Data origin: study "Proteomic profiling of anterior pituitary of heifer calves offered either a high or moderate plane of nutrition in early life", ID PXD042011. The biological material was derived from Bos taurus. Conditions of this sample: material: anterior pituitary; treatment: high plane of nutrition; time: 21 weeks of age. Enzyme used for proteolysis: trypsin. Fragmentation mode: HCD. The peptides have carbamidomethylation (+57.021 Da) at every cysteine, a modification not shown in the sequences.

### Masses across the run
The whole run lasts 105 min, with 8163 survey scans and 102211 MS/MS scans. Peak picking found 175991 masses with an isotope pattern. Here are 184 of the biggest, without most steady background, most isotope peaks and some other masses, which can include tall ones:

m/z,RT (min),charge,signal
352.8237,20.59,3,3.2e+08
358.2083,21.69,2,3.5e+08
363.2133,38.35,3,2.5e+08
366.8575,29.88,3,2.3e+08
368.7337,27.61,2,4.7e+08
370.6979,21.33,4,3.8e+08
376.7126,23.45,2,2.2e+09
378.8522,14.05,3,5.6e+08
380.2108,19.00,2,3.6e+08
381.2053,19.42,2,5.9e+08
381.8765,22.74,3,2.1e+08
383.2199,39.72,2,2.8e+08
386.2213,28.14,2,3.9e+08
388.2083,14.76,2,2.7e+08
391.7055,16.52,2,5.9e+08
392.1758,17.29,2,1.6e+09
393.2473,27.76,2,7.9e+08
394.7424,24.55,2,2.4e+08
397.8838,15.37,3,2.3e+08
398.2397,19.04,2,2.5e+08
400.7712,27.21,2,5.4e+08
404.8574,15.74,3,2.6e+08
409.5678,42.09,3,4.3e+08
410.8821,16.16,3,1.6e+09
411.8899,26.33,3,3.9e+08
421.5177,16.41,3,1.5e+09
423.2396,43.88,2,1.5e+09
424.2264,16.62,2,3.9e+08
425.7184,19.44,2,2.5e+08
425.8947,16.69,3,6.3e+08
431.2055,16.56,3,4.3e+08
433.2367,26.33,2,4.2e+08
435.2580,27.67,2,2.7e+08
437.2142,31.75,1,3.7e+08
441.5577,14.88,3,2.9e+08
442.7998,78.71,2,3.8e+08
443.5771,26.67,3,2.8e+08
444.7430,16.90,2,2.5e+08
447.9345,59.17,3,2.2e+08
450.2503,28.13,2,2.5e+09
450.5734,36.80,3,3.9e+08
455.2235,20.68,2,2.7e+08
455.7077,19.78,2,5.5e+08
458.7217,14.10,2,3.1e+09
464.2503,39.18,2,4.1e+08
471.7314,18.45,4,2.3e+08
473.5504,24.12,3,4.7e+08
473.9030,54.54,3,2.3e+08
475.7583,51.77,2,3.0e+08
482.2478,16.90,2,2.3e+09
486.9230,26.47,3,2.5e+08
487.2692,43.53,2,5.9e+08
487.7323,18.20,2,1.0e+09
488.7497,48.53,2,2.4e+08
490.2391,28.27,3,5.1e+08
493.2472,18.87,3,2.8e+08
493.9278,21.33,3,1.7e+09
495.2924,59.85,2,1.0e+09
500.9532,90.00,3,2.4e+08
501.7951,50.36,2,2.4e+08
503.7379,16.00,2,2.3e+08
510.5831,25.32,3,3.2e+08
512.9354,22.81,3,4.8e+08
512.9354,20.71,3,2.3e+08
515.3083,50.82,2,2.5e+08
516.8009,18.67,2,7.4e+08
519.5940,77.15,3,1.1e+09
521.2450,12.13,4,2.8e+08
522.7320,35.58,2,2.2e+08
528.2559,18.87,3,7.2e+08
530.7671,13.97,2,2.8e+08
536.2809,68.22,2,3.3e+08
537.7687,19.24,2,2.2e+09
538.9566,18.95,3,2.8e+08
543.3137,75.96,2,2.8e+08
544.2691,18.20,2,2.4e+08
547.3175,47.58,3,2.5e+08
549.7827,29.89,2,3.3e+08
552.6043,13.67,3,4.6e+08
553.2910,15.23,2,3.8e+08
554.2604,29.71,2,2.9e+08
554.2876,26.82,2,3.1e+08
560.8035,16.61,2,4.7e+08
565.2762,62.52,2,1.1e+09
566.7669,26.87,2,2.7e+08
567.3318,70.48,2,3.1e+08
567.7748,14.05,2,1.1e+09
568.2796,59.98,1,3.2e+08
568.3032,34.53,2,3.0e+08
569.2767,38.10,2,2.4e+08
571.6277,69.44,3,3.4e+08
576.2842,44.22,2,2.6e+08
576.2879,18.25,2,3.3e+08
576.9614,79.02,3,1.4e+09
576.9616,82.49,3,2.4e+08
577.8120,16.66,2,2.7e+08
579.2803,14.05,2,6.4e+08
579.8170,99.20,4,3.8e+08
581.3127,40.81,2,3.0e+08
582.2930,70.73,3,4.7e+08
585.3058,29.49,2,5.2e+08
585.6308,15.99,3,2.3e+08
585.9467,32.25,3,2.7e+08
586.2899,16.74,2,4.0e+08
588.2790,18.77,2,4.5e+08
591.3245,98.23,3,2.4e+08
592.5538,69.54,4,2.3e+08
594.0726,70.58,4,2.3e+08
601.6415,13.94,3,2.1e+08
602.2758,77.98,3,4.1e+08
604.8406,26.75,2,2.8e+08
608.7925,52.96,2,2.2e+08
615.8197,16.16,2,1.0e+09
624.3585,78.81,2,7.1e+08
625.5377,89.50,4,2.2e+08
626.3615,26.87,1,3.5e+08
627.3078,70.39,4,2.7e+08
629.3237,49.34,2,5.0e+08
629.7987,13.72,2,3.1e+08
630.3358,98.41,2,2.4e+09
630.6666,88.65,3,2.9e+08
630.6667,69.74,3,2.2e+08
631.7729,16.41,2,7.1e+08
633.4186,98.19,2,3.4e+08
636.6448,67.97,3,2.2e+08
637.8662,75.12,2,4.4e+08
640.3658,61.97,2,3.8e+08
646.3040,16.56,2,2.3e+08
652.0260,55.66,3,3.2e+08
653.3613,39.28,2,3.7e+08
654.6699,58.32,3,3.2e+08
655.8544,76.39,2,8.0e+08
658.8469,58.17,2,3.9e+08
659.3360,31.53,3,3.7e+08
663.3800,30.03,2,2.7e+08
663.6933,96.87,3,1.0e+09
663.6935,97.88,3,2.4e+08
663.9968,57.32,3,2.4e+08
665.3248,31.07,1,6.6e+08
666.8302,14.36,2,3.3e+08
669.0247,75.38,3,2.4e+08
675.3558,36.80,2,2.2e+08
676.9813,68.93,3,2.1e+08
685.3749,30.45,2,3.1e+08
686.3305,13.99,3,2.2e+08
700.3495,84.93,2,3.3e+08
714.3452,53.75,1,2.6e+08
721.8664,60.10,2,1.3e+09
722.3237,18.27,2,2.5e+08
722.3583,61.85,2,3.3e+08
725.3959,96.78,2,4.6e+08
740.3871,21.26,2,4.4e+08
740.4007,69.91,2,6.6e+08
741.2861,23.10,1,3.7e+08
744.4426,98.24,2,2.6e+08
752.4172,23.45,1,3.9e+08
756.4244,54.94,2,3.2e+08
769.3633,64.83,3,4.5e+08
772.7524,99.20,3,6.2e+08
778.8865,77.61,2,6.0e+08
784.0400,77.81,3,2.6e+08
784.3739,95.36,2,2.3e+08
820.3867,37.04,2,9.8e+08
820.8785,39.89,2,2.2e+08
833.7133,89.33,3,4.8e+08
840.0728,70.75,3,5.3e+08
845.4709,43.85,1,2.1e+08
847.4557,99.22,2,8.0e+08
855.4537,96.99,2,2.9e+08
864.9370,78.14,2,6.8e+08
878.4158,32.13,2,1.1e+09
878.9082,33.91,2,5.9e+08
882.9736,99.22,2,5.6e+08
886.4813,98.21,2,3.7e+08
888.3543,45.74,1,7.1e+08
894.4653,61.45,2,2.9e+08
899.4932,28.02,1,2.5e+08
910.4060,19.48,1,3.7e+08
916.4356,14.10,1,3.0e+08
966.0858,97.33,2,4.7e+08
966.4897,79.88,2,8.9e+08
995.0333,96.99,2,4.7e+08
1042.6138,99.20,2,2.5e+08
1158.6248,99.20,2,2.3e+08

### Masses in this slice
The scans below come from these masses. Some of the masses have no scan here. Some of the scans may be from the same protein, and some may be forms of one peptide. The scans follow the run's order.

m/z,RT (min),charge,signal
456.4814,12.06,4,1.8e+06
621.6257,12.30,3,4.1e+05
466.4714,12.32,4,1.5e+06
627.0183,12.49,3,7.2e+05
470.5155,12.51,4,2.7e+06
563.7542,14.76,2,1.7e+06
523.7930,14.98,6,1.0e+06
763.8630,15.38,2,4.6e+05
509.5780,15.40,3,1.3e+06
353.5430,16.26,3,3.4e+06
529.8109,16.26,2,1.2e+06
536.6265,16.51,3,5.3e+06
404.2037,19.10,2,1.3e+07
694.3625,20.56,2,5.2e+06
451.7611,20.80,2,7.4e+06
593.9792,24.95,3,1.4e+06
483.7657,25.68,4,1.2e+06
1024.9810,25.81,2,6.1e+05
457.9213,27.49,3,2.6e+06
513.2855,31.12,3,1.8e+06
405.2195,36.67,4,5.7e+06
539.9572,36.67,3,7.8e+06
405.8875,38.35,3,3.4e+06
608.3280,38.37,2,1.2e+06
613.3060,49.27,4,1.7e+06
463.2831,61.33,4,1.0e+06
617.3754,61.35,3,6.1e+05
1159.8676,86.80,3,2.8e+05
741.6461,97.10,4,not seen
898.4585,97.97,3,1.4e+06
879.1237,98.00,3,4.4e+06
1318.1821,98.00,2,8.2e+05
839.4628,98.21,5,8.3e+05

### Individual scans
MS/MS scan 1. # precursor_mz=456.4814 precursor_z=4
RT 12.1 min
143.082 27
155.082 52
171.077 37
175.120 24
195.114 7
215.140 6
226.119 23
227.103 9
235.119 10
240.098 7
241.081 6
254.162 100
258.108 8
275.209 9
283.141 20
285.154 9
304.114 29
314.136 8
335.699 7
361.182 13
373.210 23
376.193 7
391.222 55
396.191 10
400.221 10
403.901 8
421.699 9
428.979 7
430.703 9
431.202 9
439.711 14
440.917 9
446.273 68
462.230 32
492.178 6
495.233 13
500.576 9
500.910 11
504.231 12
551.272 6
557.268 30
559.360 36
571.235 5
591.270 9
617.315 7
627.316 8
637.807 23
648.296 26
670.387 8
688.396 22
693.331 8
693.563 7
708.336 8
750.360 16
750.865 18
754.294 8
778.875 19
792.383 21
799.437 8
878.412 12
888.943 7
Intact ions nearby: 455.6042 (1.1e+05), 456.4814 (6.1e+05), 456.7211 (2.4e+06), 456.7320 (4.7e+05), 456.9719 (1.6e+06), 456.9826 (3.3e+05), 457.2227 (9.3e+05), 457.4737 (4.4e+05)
Shortlist: {"RPHPESSSEQEIGNKK": "confident"}
Protein: Protein RRP5 homolog (PDCD11, A7MB10)
Identified fragments: int(PE) at 227.103, int(PH) at 235.119, int(EQ-H2O) at 240.098, b2 at 254.162, int(EQ) at 258.108, y2 at 275.209, int(IGN) at 285.154, int(ESS) at 304.114, int(PES) at 314.136, y6-H2O^2 at 335.699, b3-H2O at 373.210, b3 at 391.222, b7^2 at 396.191, y7-NH3^2 at 400.221, b8-H2O^2 at 430.703, b8-NH3^2 at 431.202, b8^2 at 439.711, y4 at 446.273, b9-H2O^2 at 495.233, b9^2 at 504.231, y5 at 559.360, b5 at 617.315, y6-H2O at 670.387, y6 at 688.396, y13-NH3^2 at 708.336, y7-NH3 at 799.437, b8 at 878.412

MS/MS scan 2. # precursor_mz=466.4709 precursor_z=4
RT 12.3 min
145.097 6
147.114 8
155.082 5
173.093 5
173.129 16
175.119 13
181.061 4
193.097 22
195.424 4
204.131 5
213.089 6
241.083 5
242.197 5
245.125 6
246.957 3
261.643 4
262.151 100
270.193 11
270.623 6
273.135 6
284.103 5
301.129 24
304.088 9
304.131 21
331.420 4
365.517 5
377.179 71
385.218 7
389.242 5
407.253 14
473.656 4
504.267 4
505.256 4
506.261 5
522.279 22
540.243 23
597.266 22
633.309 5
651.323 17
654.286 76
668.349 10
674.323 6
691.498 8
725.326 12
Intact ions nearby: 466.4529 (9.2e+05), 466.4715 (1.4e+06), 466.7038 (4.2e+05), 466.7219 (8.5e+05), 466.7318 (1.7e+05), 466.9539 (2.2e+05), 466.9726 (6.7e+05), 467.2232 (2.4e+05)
Shortlist: {"RLHDEKEETAGGYDSR": "confident"}
Protein: Diaphanous related formin 1 (DIAPH1, A0ABI0NVG4)
Identified fragments: int(TA-CO) at 145.097, int(TA-H2O) at 155.082, int(TA) at 173.093, y1 at 175.119, b3^2 at 204.131, a2 at 242.197, y2-NH3 at 245.125, b4^2 at 261.643, y2 at 262.151, b2 at 270.193, y4^2 at 270.623, y3 at 377.179, b3-H2O at 389.242, b3 at 407.253, b4-H2O at 504.267, b4-NH3 at 505.256, b4 at 522.279, y4 at 540.243, y5 at 597.266, b5-H2O at 633.309, b5 at 651.323, y6 at 654.286, y7 at 725.326

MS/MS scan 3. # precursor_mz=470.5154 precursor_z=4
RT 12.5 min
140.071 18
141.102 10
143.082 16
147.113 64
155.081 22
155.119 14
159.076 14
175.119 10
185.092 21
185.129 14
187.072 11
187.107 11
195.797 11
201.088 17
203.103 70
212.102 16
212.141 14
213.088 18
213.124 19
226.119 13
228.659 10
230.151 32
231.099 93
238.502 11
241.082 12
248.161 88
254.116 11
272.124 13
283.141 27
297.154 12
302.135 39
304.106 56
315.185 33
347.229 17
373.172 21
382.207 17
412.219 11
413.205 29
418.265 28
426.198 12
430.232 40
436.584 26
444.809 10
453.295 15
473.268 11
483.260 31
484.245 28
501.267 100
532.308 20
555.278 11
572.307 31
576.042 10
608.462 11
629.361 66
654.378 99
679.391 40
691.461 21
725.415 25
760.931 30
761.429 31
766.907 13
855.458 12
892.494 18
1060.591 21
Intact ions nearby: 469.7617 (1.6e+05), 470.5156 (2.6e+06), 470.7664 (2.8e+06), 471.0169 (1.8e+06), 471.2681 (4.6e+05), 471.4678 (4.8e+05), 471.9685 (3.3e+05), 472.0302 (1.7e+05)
Shortlist: {"KTEAAAPARKPEPNAVTK": "confident"}
Protein: Microtubule-associated protein 4 (MAP4, P36225)
Identified fragments: int(AA) at 143.082, y1 at 147.113, int(EA) at 201.088, int(TE-CO) at 203.103, int(PN) at 212.102, b2-H2O at 212.141, int(TE-H2O) at 213.088, b2-NH3 at 213.124, b2 at 230.151, int(TE) at 231.099, y2 at 248.161, int(EAA-H2O) at 254.116, int(EAA) at 272.124, int(PNA) at 283.141, int(TEA) at 302.135, y6^2 at 315.185, y3 at 347.229, int(TEAA) at 373.172, int(PNAV) at 382.207, b4-H2O at 412.219, b4-NH3 at 413.205, y4 at 418.265, b4 at 430.232, y12^3 at 436.584, int(PARK) at 453.295, b5-H2O at 483.260, b5-NH3 at 484.245, b5 at 501.267, y5 at 532.308, b6-NH3 at 555.278, b6 at 572.307, y6 at 629.361, y12^2 at 654.378, int(PARKPE) at 679.391, y14^2 at 725.415, y15^2 at 760.931, y15^2 13C at 761.429, b15^2 at 766.907, y8 at 855.458

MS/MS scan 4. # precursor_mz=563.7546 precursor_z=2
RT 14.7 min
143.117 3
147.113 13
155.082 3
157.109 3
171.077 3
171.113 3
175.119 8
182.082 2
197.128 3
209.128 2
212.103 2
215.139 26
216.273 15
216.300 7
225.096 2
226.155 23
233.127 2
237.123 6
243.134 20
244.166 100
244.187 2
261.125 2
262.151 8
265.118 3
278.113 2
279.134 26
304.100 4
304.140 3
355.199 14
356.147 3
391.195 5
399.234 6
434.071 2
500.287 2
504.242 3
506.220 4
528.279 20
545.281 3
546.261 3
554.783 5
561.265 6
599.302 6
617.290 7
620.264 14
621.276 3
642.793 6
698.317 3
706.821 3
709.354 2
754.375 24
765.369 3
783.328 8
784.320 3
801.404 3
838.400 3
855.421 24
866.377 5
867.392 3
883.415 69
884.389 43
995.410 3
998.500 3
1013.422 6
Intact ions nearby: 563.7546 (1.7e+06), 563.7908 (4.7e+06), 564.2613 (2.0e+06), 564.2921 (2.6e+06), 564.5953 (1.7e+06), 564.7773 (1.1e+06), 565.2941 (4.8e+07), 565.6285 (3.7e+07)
Shortlist: {"LETYNDESR": "confident"}
Protein: Replication protein A subunit (RPA1, Q0VCV0)
Identified fragments: y1-H2O at 157.109, y1 at 175.119, a2 at 215.139, b2 at 243.134, y2 at 262.151, y3 at 391.195, y4 at 506.220, y5 at 620.264, y6 at 783.328, y7-H2O at 866.377, y7 at 884.389, y8-H2O at 995.410, y8 at 1013.422

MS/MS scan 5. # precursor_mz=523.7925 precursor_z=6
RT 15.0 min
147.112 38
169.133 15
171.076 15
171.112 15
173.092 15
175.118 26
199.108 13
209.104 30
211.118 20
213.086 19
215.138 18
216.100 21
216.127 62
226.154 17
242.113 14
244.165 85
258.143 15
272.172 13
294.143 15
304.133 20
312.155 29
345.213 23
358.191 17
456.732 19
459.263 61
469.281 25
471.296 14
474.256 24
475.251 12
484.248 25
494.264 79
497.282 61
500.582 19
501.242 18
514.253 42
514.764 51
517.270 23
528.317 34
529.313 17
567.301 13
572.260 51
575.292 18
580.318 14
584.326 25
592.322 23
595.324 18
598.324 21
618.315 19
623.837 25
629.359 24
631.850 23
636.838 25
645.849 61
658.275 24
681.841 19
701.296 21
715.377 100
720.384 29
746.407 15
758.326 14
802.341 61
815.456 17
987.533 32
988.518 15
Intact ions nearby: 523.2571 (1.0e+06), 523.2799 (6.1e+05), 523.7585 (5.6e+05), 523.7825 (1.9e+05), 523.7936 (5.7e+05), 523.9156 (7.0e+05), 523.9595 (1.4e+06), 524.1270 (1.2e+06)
Shortlist: {"ARPTATPPRPSGTPPVDKKPTAAKPTSSAPR": "probable"}
Protein: Microtubule-associated protein 4 (MAP4, P36225)
Identified fragments: y1 at 175.118, b2-NH3 at 211.118, int(PSG) at 242.113, y2 at 272.172, int(PVD) at 312.155, y7^2 at 358.191, b5 at 497.282, y5 at 517.270, b6-H2O at 580.318, y17^3 at 584.326, y12^2 at 592.322, b12^2 at 595.324, b6 at 598.324, y6 at 618.315, b13-H2O^2 at 636.838, b13^2 at 645.849, y7 at 715.377

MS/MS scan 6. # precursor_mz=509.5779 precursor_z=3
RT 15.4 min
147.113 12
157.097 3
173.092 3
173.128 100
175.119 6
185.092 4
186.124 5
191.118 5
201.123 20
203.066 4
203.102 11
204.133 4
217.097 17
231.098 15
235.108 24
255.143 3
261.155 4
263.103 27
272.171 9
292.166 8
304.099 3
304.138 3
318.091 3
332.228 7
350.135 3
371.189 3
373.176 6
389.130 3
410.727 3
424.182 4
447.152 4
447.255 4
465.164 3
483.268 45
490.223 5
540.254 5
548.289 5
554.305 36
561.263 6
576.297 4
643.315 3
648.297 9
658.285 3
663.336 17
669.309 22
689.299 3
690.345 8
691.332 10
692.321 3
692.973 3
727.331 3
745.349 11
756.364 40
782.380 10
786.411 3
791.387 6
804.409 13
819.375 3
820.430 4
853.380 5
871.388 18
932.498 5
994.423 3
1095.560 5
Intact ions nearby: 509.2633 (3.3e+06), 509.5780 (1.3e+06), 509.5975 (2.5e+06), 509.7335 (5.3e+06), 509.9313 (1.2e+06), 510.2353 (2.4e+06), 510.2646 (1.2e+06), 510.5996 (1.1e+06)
Shortlist: {"GRNPDELPSAGGDGGK": "probable"}
Protein: Diaphanous related formin 1 (DIAPH1, A0ABI0NVG4)
Identified fragments: y1 at 147.113, y2-H2O at 186.124, y2 at 204.133, y3 at 261.155, y9^2 at 373.176, y6 at 490.223, b5 at 540.254, y7 at 561.263, y8 at 648.297, y9-H2O at 727.331, y9 at 745.349, b7 at 782.380
Apparently also in the isolation window: FDSDAPNPR (2+), giving y1 at 175.119, b2 at 263.103, y2 at 272.171, b3 at 350.135, b4 at 465.164, y4 at 483.268, y5 at 554.305, y7 at 756.364, y8 at 871.388

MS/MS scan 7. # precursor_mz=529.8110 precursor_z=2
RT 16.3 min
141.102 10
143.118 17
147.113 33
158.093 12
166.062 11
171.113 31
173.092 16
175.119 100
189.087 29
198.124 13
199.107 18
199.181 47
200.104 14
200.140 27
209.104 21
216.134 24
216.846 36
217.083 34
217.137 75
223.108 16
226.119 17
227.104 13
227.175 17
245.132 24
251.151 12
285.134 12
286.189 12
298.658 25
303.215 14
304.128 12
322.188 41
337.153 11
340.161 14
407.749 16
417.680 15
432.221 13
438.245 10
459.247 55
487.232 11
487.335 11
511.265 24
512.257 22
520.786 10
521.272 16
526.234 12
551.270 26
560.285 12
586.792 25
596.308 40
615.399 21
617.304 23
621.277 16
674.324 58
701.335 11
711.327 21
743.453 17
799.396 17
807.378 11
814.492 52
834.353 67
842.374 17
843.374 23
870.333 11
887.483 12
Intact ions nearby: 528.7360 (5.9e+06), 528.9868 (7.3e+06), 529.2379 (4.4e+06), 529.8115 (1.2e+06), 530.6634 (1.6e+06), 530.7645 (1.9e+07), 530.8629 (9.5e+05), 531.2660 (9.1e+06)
Shortlist: {"MLAQQAIKR": "confident"}
Protein: Dolichyl-diphosphooligosaccharide--protein glycosyltransferase subunit 2 (RPN2, Q3SZI6)
Identified fragments: y1-NH3 at 158.093, y1 at 175.119, a2 at 217.137, b2 at 245.132, y2-NH3 at 286.189, y2 at 303.215, y7^2 at 407.749, y4 at 487.335, y5 at 615.399, y6 at 743.453, y7 at 814.492
Apparently also in the isolation window: LLCGGGAAADR (2+), giving b2 at 227.175, y4 at 432.221, y7 at 617.304, y8 at 674.324, y9 at 834.353

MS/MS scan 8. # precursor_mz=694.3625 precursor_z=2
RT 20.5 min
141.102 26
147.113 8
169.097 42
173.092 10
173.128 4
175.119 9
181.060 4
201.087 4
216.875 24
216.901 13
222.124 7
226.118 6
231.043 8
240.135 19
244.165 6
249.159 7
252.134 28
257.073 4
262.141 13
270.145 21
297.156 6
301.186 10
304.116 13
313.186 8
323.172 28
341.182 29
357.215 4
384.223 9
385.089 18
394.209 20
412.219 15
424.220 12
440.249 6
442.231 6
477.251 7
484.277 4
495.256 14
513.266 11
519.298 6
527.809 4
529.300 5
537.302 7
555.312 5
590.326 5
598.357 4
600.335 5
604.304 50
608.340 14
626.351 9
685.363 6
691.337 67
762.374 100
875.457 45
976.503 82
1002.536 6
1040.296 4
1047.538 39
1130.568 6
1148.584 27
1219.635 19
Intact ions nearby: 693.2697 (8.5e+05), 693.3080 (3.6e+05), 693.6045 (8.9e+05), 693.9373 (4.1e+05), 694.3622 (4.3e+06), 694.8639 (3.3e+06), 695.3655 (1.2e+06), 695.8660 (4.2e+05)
Shortlist: {"APATATLASPGSTSR": "confident"}
Protein: Microtubule-associated protein 4 (MAP4, P36225)
Identified fragments: a2 at 141.102, b2 at 169.097, int(AT) at 173.092, y1 at 175.119, b3-H2O at 222.124, b3 at 240.135, int(PAT-H2O) at 252.134, int(PAT) at 270.145, a4 at 313.186, b4-H2O at 323.172, b4 at 341.182, int(ATLA) at 357.215, a5 at 384.223, b5-H2O at 394.209, b5 at 412.219, int(PATAT) at 442.231, b6-H2O at 495.256, b6 at 513.266, int(PATATL) at 555.312, a7 at 598.357, y6 at 604.304, b7-H2O at 608.340, b7 at 626.351, precursor-H2O^2 at 685.363, y7 at 691.337, y8 at 762.374, y9 at 875.457, y10 at 976.503, y11 at 1047.538, y12 at 1148.584, y13 at 1219.635

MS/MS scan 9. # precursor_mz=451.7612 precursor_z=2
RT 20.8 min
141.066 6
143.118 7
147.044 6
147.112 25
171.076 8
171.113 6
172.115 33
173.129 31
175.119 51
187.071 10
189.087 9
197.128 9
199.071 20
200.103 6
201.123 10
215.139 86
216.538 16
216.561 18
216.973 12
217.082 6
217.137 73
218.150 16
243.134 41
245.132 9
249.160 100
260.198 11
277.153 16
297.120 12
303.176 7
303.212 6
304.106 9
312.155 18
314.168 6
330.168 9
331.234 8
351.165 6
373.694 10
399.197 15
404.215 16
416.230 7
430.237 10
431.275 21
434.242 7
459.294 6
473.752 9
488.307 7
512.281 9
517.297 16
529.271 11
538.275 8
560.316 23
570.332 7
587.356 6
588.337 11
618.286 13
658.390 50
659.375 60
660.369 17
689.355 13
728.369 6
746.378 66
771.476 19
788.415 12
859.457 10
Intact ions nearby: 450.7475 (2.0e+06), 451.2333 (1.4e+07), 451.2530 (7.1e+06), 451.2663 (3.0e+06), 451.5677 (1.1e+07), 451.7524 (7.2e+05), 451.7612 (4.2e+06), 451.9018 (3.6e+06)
Compared with scan 7, this peptide measures about 156.10 Da lighter. Recurring here: that scan's b2. Moved by the same mass: scan 7's y2 to 147.112 (y1 here), y4 to 331.234 (y3 here), y5 to 459.294 (y4 here), y6 to 587.356 (y5 here), y7 to 658.390 (y6 here).
Shortlist: {"MLAQQAIK": "confident"}
Protein: Dolichyl-diphosphooligosaccharide--protein glycosyltransferase subunit 2 (RPN2, Q3SZI6)
Identified fragments: y1 at 147.112, a2 at 217.137, b2 at 245.132, y2 at 260.198, y3 at 331.234, y4 at 459.294, y5-NH3 at 570.332, y5 at 587.356, y6 at 658.390, y7 at 771.476

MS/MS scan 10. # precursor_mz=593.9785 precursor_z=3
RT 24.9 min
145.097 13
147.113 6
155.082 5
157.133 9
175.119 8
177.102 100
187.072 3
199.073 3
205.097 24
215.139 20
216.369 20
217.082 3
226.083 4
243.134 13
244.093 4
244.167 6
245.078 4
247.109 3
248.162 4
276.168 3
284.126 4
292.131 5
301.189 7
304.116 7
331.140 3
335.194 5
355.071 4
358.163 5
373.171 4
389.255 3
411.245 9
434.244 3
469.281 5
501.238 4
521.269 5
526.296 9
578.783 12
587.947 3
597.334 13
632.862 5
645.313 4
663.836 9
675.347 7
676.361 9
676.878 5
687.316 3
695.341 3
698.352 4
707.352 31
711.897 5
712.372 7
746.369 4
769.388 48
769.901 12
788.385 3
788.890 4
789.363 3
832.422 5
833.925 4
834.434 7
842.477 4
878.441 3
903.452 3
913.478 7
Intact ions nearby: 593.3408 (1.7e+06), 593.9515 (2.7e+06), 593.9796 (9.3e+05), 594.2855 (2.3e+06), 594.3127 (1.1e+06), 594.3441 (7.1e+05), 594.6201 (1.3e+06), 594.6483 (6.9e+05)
Shortlist: {"IEDASGASRPGPPPLSTK": "probable"}
Protein: Transcription factor 25 (TCF25, F1MYH7)
Identified fragments: y1 at 147.113, a2 at 215.139, b2 at 243.134, y2 at 248.162, y3 at 335.194, b3 at 358.163, y13^2 at 632.862, y14^2 at 676.361, y15^2 at 711.897, y16^2 at 769.388, y17^2 at 833.925, y17^2 13C at 834.434

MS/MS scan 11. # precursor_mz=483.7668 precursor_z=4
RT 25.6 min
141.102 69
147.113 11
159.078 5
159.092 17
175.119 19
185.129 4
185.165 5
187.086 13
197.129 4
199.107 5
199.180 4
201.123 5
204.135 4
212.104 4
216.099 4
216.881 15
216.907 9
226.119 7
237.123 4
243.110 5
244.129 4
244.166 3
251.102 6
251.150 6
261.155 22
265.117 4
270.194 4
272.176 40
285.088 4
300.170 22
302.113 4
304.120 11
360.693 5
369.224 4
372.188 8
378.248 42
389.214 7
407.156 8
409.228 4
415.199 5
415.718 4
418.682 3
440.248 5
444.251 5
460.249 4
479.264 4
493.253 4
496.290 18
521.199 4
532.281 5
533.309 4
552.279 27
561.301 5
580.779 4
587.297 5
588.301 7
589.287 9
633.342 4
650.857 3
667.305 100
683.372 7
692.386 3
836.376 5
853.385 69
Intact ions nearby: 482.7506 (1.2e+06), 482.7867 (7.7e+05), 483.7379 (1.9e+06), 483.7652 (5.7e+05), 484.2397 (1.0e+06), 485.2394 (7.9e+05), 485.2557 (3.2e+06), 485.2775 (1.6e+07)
Shortlist: {"RLPEHSQVDDPTLLRR": "probable"}
Protein: Translation initiation factor eIF2B subunit delta (EIF2B4, Q3T058)
Identified fragments: y1 at 175.119, b2 at 270.194, b6^2 at 360.693, y6^2 at 378.248, b7-H2O^2 at 415.718, precursor-H2O^4 at 479.264, b4 at 496.290, b10-NH3^2 at 580.779, b10^2 at 589.287, b5 at 633.342
Apparently also in the isolation window: IWDYQNK (2+), giving y1 at 147.113, y2 at 261.155, b2 at 300.170, y3 at 389.214, b3 at 415.199, y4 at 552.279, y5 at 667.305, y6 at 853.385

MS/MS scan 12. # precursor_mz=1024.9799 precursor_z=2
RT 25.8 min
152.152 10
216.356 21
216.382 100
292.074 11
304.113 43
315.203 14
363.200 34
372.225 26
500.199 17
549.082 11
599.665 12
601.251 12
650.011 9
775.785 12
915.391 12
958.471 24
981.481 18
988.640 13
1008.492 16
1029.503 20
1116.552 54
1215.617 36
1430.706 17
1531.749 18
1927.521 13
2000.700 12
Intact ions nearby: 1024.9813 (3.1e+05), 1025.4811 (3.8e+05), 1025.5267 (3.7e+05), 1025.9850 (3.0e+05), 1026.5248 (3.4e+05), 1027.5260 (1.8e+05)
Shortlist: {"GTETETGSAVSAAQCQVGPAK": "probable"}
Protein: Translation initiation factor eIF2B subunit delta (EIF2B4, Q3T058)
Identified fragments: y3 at 315.203, y4 at 372.225, b5-H2O at 500.199, b6-H2O at 601.251, y9 at 958.471, y10 at 1029.503, y11 at 1116.552, y12 at 1215.617, y15 at 1430.706, y16 at 1531.749

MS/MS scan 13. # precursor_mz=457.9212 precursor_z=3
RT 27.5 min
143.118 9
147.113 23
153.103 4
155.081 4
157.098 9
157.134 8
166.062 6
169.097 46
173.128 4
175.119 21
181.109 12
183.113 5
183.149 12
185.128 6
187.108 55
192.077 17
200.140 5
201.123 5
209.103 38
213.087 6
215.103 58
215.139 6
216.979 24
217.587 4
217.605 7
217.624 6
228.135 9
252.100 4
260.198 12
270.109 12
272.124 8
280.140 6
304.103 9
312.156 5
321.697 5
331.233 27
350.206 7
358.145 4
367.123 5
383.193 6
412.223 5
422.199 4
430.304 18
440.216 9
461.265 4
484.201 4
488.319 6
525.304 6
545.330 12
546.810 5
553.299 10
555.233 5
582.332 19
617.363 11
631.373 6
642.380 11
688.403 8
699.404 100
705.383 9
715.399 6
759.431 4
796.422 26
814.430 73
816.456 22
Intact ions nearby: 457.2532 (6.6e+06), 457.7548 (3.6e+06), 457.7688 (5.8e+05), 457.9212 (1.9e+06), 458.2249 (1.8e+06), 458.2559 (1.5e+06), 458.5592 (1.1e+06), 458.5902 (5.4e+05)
Shortlist: {"AHALTTEGIFRR": "probable"}
Protein: Rho GTPase activating protein 1 (ARHGAP1, F6RWK1)
Identified fragments: y1 at 175.119, a2 at 181.109, b2 at 209.103, b3 at 280.140, y3-NH3 at 461.265, y9^2 at 546.810, y10^2 at 582.332, y5-NH3 at 631.373, y6-H2O at 759.431
Apparently also in the isolation window: VDGPDVALK (2+), giving y1 at 147.113, b2 at 215.103, y2 at 260.198, b3 at 272.124, y3 at 331.233, y4 at 430.304, b5 at 484.201, y5 at 545.330, y6 at 642.380, y7 at 699.404, y8 at 814.430

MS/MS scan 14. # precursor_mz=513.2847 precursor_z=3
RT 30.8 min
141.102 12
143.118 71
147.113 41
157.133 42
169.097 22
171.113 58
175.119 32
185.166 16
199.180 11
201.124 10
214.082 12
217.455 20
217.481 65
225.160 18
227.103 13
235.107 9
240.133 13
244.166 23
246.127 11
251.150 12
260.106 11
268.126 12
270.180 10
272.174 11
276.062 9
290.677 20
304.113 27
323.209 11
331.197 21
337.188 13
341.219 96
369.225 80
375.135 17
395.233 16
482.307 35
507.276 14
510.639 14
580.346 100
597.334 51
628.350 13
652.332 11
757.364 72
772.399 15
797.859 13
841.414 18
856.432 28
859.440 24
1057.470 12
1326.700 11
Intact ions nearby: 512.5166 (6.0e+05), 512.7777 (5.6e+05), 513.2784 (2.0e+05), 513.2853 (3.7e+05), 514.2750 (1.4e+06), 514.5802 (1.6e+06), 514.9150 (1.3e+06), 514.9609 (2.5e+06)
Shortlist: {"KPMSLASGSVPAAPPK": "probable"}
Protein: Microtubule-associated protein 4 (MAP4, P36225)
Identified fragments: y1 at 147.113, y3^2 at 171.113, int(PAA) at 240.133, y2 at 244.166, y6^2 at 290.677, y3-H2O at 323.209, int(PAAP) at 337.188, y3 at 341.219, y4-NH3 at 395.233, y6 at 580.346, b6 at 628.350, b8 at 772.399, b9 at 859.440

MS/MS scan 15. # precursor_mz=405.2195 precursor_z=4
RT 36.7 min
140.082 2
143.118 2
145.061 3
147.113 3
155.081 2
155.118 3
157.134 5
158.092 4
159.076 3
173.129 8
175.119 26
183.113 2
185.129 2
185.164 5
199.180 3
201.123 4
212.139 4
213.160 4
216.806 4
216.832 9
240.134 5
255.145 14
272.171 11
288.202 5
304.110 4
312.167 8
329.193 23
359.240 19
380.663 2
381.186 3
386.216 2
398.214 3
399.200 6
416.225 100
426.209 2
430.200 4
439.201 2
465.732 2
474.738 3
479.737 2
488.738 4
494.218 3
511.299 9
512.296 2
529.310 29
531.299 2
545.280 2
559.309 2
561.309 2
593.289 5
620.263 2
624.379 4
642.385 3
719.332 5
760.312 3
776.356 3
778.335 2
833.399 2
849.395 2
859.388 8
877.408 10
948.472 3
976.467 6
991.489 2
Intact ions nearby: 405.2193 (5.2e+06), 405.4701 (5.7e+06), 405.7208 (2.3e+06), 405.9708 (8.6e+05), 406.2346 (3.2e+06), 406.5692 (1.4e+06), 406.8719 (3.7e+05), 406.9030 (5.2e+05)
Shortlist: {"RTSNETTSVLEPKR": "probable"}
Protein: PNN interacting serine and arginine rich protein (F1N5A3)
Identified fragments: y1-NH3 at 158.092, y1 at 175.119, b8-H2O^2 at 430.200, b8^2 at 439.201, b9-H2O^2 at 479.737, b9^2 at 488.738, y4-H2O at 511.299, y4 at 529.310, b10^2 at 545.280, y5-H2O at 624.379, y5 at 642.385, b8-H2O at 859.388, b8 at 877.408, a9 at 948.472, b9 at 976.467

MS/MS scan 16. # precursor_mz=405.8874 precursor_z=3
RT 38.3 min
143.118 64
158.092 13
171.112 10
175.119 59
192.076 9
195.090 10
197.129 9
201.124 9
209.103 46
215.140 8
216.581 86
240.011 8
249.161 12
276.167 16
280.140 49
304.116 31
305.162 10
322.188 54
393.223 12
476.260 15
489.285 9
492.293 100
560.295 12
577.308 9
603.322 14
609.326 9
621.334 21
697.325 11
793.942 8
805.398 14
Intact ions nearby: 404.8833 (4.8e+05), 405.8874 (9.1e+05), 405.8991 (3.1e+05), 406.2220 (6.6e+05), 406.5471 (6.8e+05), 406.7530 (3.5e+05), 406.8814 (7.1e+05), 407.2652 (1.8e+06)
Against scan 13, the neutral mass is about 156.10 Da lighter. Shared peaks include that scan's b2, b3 and y1.
Shortlist: {"AHALTTEGIFR": "confident"}
Protein: Rho GTPase activating protein 1 (ARHGAP1, F6RWK1)
Identified fragments: int(GI-CO) at 143.118, y1-NH3 at 158.092, int(GI) at 171.112, y1 at 175.119, int(LT-H2O) at 197.129, b2 at 209.103, int(LT) at 215.140, b3 at 280.140, y2-NH3 at 305.162, y2 at 322.188, b4 at 393.223, b5-H2O at 476.260, y4 at 492.293, b6-H2O at 577.308, y5-H2O at 603.322, y5 at 621.334

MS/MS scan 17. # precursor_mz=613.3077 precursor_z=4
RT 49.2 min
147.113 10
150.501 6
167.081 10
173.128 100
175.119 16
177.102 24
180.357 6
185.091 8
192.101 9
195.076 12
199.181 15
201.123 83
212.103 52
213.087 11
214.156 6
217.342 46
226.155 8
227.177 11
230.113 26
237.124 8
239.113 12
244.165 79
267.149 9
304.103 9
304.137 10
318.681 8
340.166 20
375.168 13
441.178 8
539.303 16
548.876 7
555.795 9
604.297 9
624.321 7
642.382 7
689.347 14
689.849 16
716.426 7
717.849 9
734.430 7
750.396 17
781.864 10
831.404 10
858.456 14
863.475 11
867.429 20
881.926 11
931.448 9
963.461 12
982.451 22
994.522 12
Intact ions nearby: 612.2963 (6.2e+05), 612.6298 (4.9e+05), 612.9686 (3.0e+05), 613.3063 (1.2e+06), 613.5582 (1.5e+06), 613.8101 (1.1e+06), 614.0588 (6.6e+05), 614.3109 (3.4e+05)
Shortlist: {"SLLPNYTVEGERPEDGGPGGLHR": "probable"}
Protein: Transcription factor 25 (TCF25, F1MYH7)
Identified fragments: a2 at 173.128, y1 at 175.119, b2 at 201.123, int(GGP) at 212.103, y6^2 at 318.681, int(PNY) at 375.168, y5 at 539.303, y12^2 at 624.321, y8 at 750.396, y15^2 at 781.864, y16^2 at 831.404, y17^2 at 881.926, y18^2 at 963.461

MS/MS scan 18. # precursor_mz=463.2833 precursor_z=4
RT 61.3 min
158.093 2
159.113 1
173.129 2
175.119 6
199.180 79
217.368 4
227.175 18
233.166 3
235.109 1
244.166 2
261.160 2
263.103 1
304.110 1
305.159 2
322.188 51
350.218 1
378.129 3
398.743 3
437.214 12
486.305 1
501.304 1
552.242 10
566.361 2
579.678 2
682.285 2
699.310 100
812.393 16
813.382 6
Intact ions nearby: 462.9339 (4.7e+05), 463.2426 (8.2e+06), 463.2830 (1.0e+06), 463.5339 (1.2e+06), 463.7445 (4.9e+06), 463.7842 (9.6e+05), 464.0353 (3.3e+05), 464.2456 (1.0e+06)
Shortlist: {"LSLRPVFLQPGRPLTR": "probable"}
Protein: Protein RRP5 homolog (PDCD11, A7MB10)
Identified fragments: y1-NH3 at 158.093, a2 at 173.129, y1 at 175.119, y6^2 at 350.218, y7^2 at 398.743, y4 at 486.305, y15^3 at 579.678

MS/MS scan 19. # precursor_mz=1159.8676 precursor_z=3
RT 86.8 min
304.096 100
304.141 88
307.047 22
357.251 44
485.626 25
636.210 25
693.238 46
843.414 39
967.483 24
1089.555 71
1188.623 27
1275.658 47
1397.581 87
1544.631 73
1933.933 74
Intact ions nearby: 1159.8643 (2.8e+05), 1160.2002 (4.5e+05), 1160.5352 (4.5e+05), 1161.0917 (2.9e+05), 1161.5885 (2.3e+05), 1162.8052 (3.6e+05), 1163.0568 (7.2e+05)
Shortlist: {"MHHDDGLEDSLFFPSGTTNTSVFVEQNDPLK": "probable"}
Protein: Microtubule-associated protein 4 (MAP4, P36225)
Identified fragments: y3 at 357.251, b5 at 636.210, b6 at 693.238, y7 at 843.414, y18^2 at 967.483, y9 at 1089.555, y10 at 1188.623, y11 at 1275.658, b12 at 1397.581, b13 at 1544.631, y18 at 1933.933

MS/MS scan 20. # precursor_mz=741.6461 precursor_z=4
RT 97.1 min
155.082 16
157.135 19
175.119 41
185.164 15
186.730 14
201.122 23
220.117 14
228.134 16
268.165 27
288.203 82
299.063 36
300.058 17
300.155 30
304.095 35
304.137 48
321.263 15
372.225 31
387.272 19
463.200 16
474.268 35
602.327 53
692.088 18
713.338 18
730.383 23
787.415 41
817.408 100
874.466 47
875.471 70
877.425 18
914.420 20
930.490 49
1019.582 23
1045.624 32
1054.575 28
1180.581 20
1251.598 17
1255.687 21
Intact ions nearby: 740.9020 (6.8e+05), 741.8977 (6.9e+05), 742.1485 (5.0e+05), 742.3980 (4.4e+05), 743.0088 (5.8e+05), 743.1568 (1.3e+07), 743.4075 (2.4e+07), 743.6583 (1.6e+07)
Shortlist: {"LSKEETVLATVQALQTASYLSQQADLR": "probable"}
Protein: Dolichyl-diphosphooligosaccharide--protein glycosyltransferase subunit 2 (RPN2, Q3SZI6)
Identified fragments: y1 at 175.119, b2 at 201.122, int(VQ) at 228.134, y2 at 288.203, int(ADL) at 300.155, y4 at 474.268, y5 at 602.327, y6 at 730.383, b7 at 787.415, y7 at 817.408, y8 at 930.490, b10-H2O at 1054.575, y10 at 1180.581

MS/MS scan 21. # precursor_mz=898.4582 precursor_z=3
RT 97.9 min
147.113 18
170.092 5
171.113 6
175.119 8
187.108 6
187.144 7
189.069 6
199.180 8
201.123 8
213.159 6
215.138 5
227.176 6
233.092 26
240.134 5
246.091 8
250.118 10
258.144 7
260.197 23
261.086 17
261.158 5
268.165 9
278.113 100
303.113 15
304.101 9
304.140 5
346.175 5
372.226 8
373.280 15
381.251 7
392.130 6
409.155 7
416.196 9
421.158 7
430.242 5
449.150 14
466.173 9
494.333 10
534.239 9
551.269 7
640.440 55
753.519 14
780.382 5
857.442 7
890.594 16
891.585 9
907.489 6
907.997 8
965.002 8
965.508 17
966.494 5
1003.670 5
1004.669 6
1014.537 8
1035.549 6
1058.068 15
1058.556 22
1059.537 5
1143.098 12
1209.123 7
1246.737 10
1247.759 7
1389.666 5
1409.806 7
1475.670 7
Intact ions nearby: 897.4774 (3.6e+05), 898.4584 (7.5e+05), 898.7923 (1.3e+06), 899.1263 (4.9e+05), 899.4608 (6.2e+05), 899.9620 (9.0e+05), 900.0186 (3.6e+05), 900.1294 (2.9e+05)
Shortlist: {"YNMGLSVDFEQYNELHLPAVILK": "confident"}
Protein: Rho GTPase activating protein 1 (ARHGAP1, F6RWK1)
Identified fragments: y1 at 147.113, int(GL) at 171.113, int(SV) at 187.108, y3^2 at 187.144, int(MG) at 189.069, int(IL-CO) at 199.180, int(LS) at 201.123, int(VI) at 213.159, int(IL) at 227.176, int(GLS-H2O) at 240.134, int(NM) at 246.091, a2 at 250.118, int(GLS) at 258.144, y2 at 260.197, b2-NH3 at 261.086, int(PAV) at 268.165, b2 at 278.113, int(NMG) at 303.113, y3 at 373.280, int(LPAV) at 381.251, b3-NH3 at 392.130, b3 at 409.155, int(NMGL) at 416.196, b4-NH3 at 449.150, b4 at 466.173, int(PAVIL) at 494.333, y6 at 640.440, y7 at 753.519, y8 at 890.594, y15^2 at 907.489, y15^2 13C at 907.997, y16^2 at 965.002, y16^2 13C at 965.508, y9 at 1003.670, y9 13C at 1004.669, y17^2 at 1014.537, y18^2 at 1058.068, y20^2 at 1143.098, y11 at 1246.737, y12 at 1409.806

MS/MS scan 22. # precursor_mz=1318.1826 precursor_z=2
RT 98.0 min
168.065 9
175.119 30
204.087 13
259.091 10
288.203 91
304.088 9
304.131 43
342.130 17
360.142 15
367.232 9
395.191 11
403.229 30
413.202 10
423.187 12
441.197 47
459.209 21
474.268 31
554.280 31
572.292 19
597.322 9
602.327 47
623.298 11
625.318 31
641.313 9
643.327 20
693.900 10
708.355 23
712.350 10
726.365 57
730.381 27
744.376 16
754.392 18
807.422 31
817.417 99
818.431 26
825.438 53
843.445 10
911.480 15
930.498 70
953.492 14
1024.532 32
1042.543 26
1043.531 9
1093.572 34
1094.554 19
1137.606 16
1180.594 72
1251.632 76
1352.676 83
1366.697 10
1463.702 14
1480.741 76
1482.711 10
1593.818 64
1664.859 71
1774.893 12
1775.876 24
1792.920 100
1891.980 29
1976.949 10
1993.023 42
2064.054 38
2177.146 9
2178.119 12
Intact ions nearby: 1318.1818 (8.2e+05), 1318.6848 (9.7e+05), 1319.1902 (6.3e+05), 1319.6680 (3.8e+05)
Relative to scan 20, this peptide measures about 328.20 Da lighter. The peaks in common include scan 20's y1, y2, y4, y5, y6, y7, y8 and y10. Shifted by that mass: scan 20's b7 to 459.209 (b4 here).
Shortlist: {"EETVLATVQALQTASYLSQQADLR": "confident"}
Protein: Dolichyl-diphosphooligosaccharide--protein glycosyltransferase subunit 2 (RPN2, Q3SZI6)
Identified fragments: y1 at 175.119, b2 at 259.091, y2 at 288.203, b3-H2O at 342.130, b3 at 360.142, y3 at 403.229, int(TASY) at 423.187, b4-H2O at 441.197, b4 at 459.209, y4 at 474.268, b5-H2O at 554.280, b5 at 572.292, y5 at 602.327, b6-H2O at 625.318, b6 at 643.327, b7-H2O at 726.365, y6 at 730.381, b7 at 744.376, y7 at 817.417, b8-H2O at 825.438, b8 at 843.445, y8 at 930.498, b9-H2O at 953.492, b10-H2O at 1024.532, b10 at 1042.543, y9 at 1093.572, b11-H2O at 1137.606, y10 at 1180.594, y11 at 1251.632, y12 at 1352.676, y13-NH3 at 1463.702, y13 at 1480.741, y14 at 1593.818, y15 at 1664.859, y16-H2O at 1774.893, y16-NH3 at 1775.876, y16 at 1792.920, y17 at 1891.980, y18 at 1993.023, y19 at 2064.054, y20 at 2177.146

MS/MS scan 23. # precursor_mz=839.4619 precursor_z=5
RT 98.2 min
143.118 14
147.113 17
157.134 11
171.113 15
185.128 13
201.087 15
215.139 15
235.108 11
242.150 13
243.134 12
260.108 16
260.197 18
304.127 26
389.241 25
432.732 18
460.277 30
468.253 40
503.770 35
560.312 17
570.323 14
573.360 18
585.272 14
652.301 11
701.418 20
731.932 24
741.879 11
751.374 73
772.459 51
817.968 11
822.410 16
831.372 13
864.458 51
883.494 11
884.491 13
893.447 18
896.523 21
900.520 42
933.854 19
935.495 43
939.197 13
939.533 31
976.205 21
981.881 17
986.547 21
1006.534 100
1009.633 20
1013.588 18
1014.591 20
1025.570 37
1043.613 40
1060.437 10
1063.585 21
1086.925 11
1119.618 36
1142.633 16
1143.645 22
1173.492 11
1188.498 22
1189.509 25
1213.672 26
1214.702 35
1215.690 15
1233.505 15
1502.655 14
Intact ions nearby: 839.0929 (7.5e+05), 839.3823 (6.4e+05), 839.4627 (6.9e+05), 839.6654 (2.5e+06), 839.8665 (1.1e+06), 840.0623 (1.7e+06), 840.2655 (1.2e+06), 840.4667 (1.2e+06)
Shortlist: {"VGHLSEGAIAAIMQQGDTSIKPILQVINIRPITTGNSPPR": "probable"}
Protein: Replication protein A subunit (RPA1, Q0VCV0)
Identified fragments: int(GAI) at 242.150, b9^2 at 432.732, b10^2 at 468.253, b11^2 at 503.770, b12^2 at 560.312, b8 at 751.374, y15^2 at 817.968, b9 at 864.458, b10 at 935.495, y26^3 at 939.197, y26^3 13C at 939.533, y27^3 at 981.881, b11 at 1006.534, y28^3 at 1025.570, y19^2 at 1043.613, b12 at 1119.618
Apparently also in the isolation window: LEGDSTDLNDQIAELQAQIAELK (3+), giving y1 at 147.113, b2 at 243.134, y2 at 260.197, y3 at 389.241, y4 at 460.277, y5 at 573.360, y6 at 701.418, y7 at 772.459, b8 at 831.372, y8 at 900.520, b10 at 1060.437, b11 at 1188.498, y11 at 1213.672

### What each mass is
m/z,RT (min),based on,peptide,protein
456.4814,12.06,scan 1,RPHPESSSEQEIGNKK,PDCD11
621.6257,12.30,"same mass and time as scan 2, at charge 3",RLHDEKEETAGGYDSR,DIAPH1
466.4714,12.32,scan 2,RLHDEKEETAGGYDSR,DIAPH1
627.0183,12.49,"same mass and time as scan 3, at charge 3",KTEAAAPARKPEPNAVTK,MAP4
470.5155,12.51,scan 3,KTEAAAPARKPEPNAVTK,MAP4
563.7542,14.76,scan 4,LETYNDESR,RPA1
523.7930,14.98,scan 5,ARPTATPPRPSGTPPVDKKPTAAKPTSSAPR,MAP4
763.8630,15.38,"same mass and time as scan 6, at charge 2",GRNPDELPSAGGDGGK,DIAPH1
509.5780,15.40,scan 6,GRNPDELPSAGGDGGK,DIAPH1
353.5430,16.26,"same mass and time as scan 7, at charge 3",MLAQQAIKR,RPN2
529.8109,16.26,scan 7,MLAQQAIKR,RPN2
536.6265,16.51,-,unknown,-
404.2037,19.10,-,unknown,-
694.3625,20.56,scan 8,APATATLASPGSTSR,MAP4
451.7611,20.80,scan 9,MLAQQAIK,RPN2
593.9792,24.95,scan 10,IEDASGASRPGPPPLSTK,TCF25
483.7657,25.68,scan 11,RLPEHSQVDDPTLLRR,EIF2B4
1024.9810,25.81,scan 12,GTETETGSAVSAAQCQVGPAK,EIF2B4
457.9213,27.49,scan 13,AHALTTEGIFRR,ARHGAP1
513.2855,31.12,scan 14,KPMSLASGSVPAAPPK,MAP4
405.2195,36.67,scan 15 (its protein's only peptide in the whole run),RTSNETTSVLEPKR,PNN interacting serine and arginine rich protein (F1N5A3) (rests on one peptide)
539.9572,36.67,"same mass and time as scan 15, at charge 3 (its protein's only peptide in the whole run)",RTSNETTSVLEPKR,PNN interacting serine and arginine rich protein (F1N5A3) (rests on one peptide)
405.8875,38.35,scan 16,AHALTTEGIFR,ARHGAP1
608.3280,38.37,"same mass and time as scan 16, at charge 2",AHALTTEGIFR,ARHGAP1
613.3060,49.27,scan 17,SLLPNYTVEGERPEDGGPGGLHR,TCF25
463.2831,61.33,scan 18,LSLRPVFLQPGRPLTR,PDCD11
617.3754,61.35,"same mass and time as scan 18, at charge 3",LSLRPVFLQPGRPLTR,PDCD11
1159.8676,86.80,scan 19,MHHDDGLEDSLFFPSGTTNTSVFVEQNDPLK,MAP4
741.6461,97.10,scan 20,LSKEETVLATVQALQTASYLSQQADLR,RPN2
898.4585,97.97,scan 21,YNMGLSVDFEQYNELHLPAVILK,ARHGAP1
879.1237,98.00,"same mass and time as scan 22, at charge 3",EETVLATVQALQTASYLSQQADLR,RPN2
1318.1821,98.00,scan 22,EETVLATVQALQTASYLSQQADLR,RPN2
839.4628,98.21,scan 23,VGHLSEGAIAAIMQQGDTSIKPILQVINIRPITTGNSPPR,RPA1

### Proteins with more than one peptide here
- Scans 1 and 18: 2 peptides of Protein RRP5 homolog (PDCD11, A7MB10). These scans cover residues 343-358 and 1474-1489 of its 1874 residues.
- Scans 2 and 6: 2 peptides of Diaphanous related formin 1 (DIAPH1, A0ABI0NVG4). These scans cover residues 20-35 and 197-212 of its 837 residues.
- Scans 3, 5, 8, 14 and 19: 5 peptides of Microtubule-associated protein 4 (MAP4, P36225). These scans cover residues 143-173, 686-701, 757-771, 835-865 and 905-922 of its 1072 residues.
- Scans 4 and 23: 2 peptides of Replication protein A subunit (RPA1, Q0VCV0). These scans cover residues 2-41 and 578-586 of its 616 residues.
- Scans 7, 9, 20 and 22: 4 peptides of Dolichyl-diphosphooligosaccharide--protein glycosyltransferase subunit 2 (RPN2, Q3SZI6). These scans cover residues 152-178 and 620-628 of its 631 residues.
- Scans 10 and 17: 2 peptides of Transcription factor 25 (TCF25, F1MYH7). These scans cover residues 157-174 and 616-638 of its 676 residues.
- Scans 11 and 12: 2 peptides of Translation initiation factor eIF2B subunit delta (EIF2B4, Q3T058). These scans cover residues 55-75 and 143-158 of its 524 residues.
- Scans 13, 16 and 21: 3 peptides of Rho GTPase activating protein 1 (ARHGAP1, F6RWK1). These scans cover residues 272-283 and 297-319 of its 439 residues.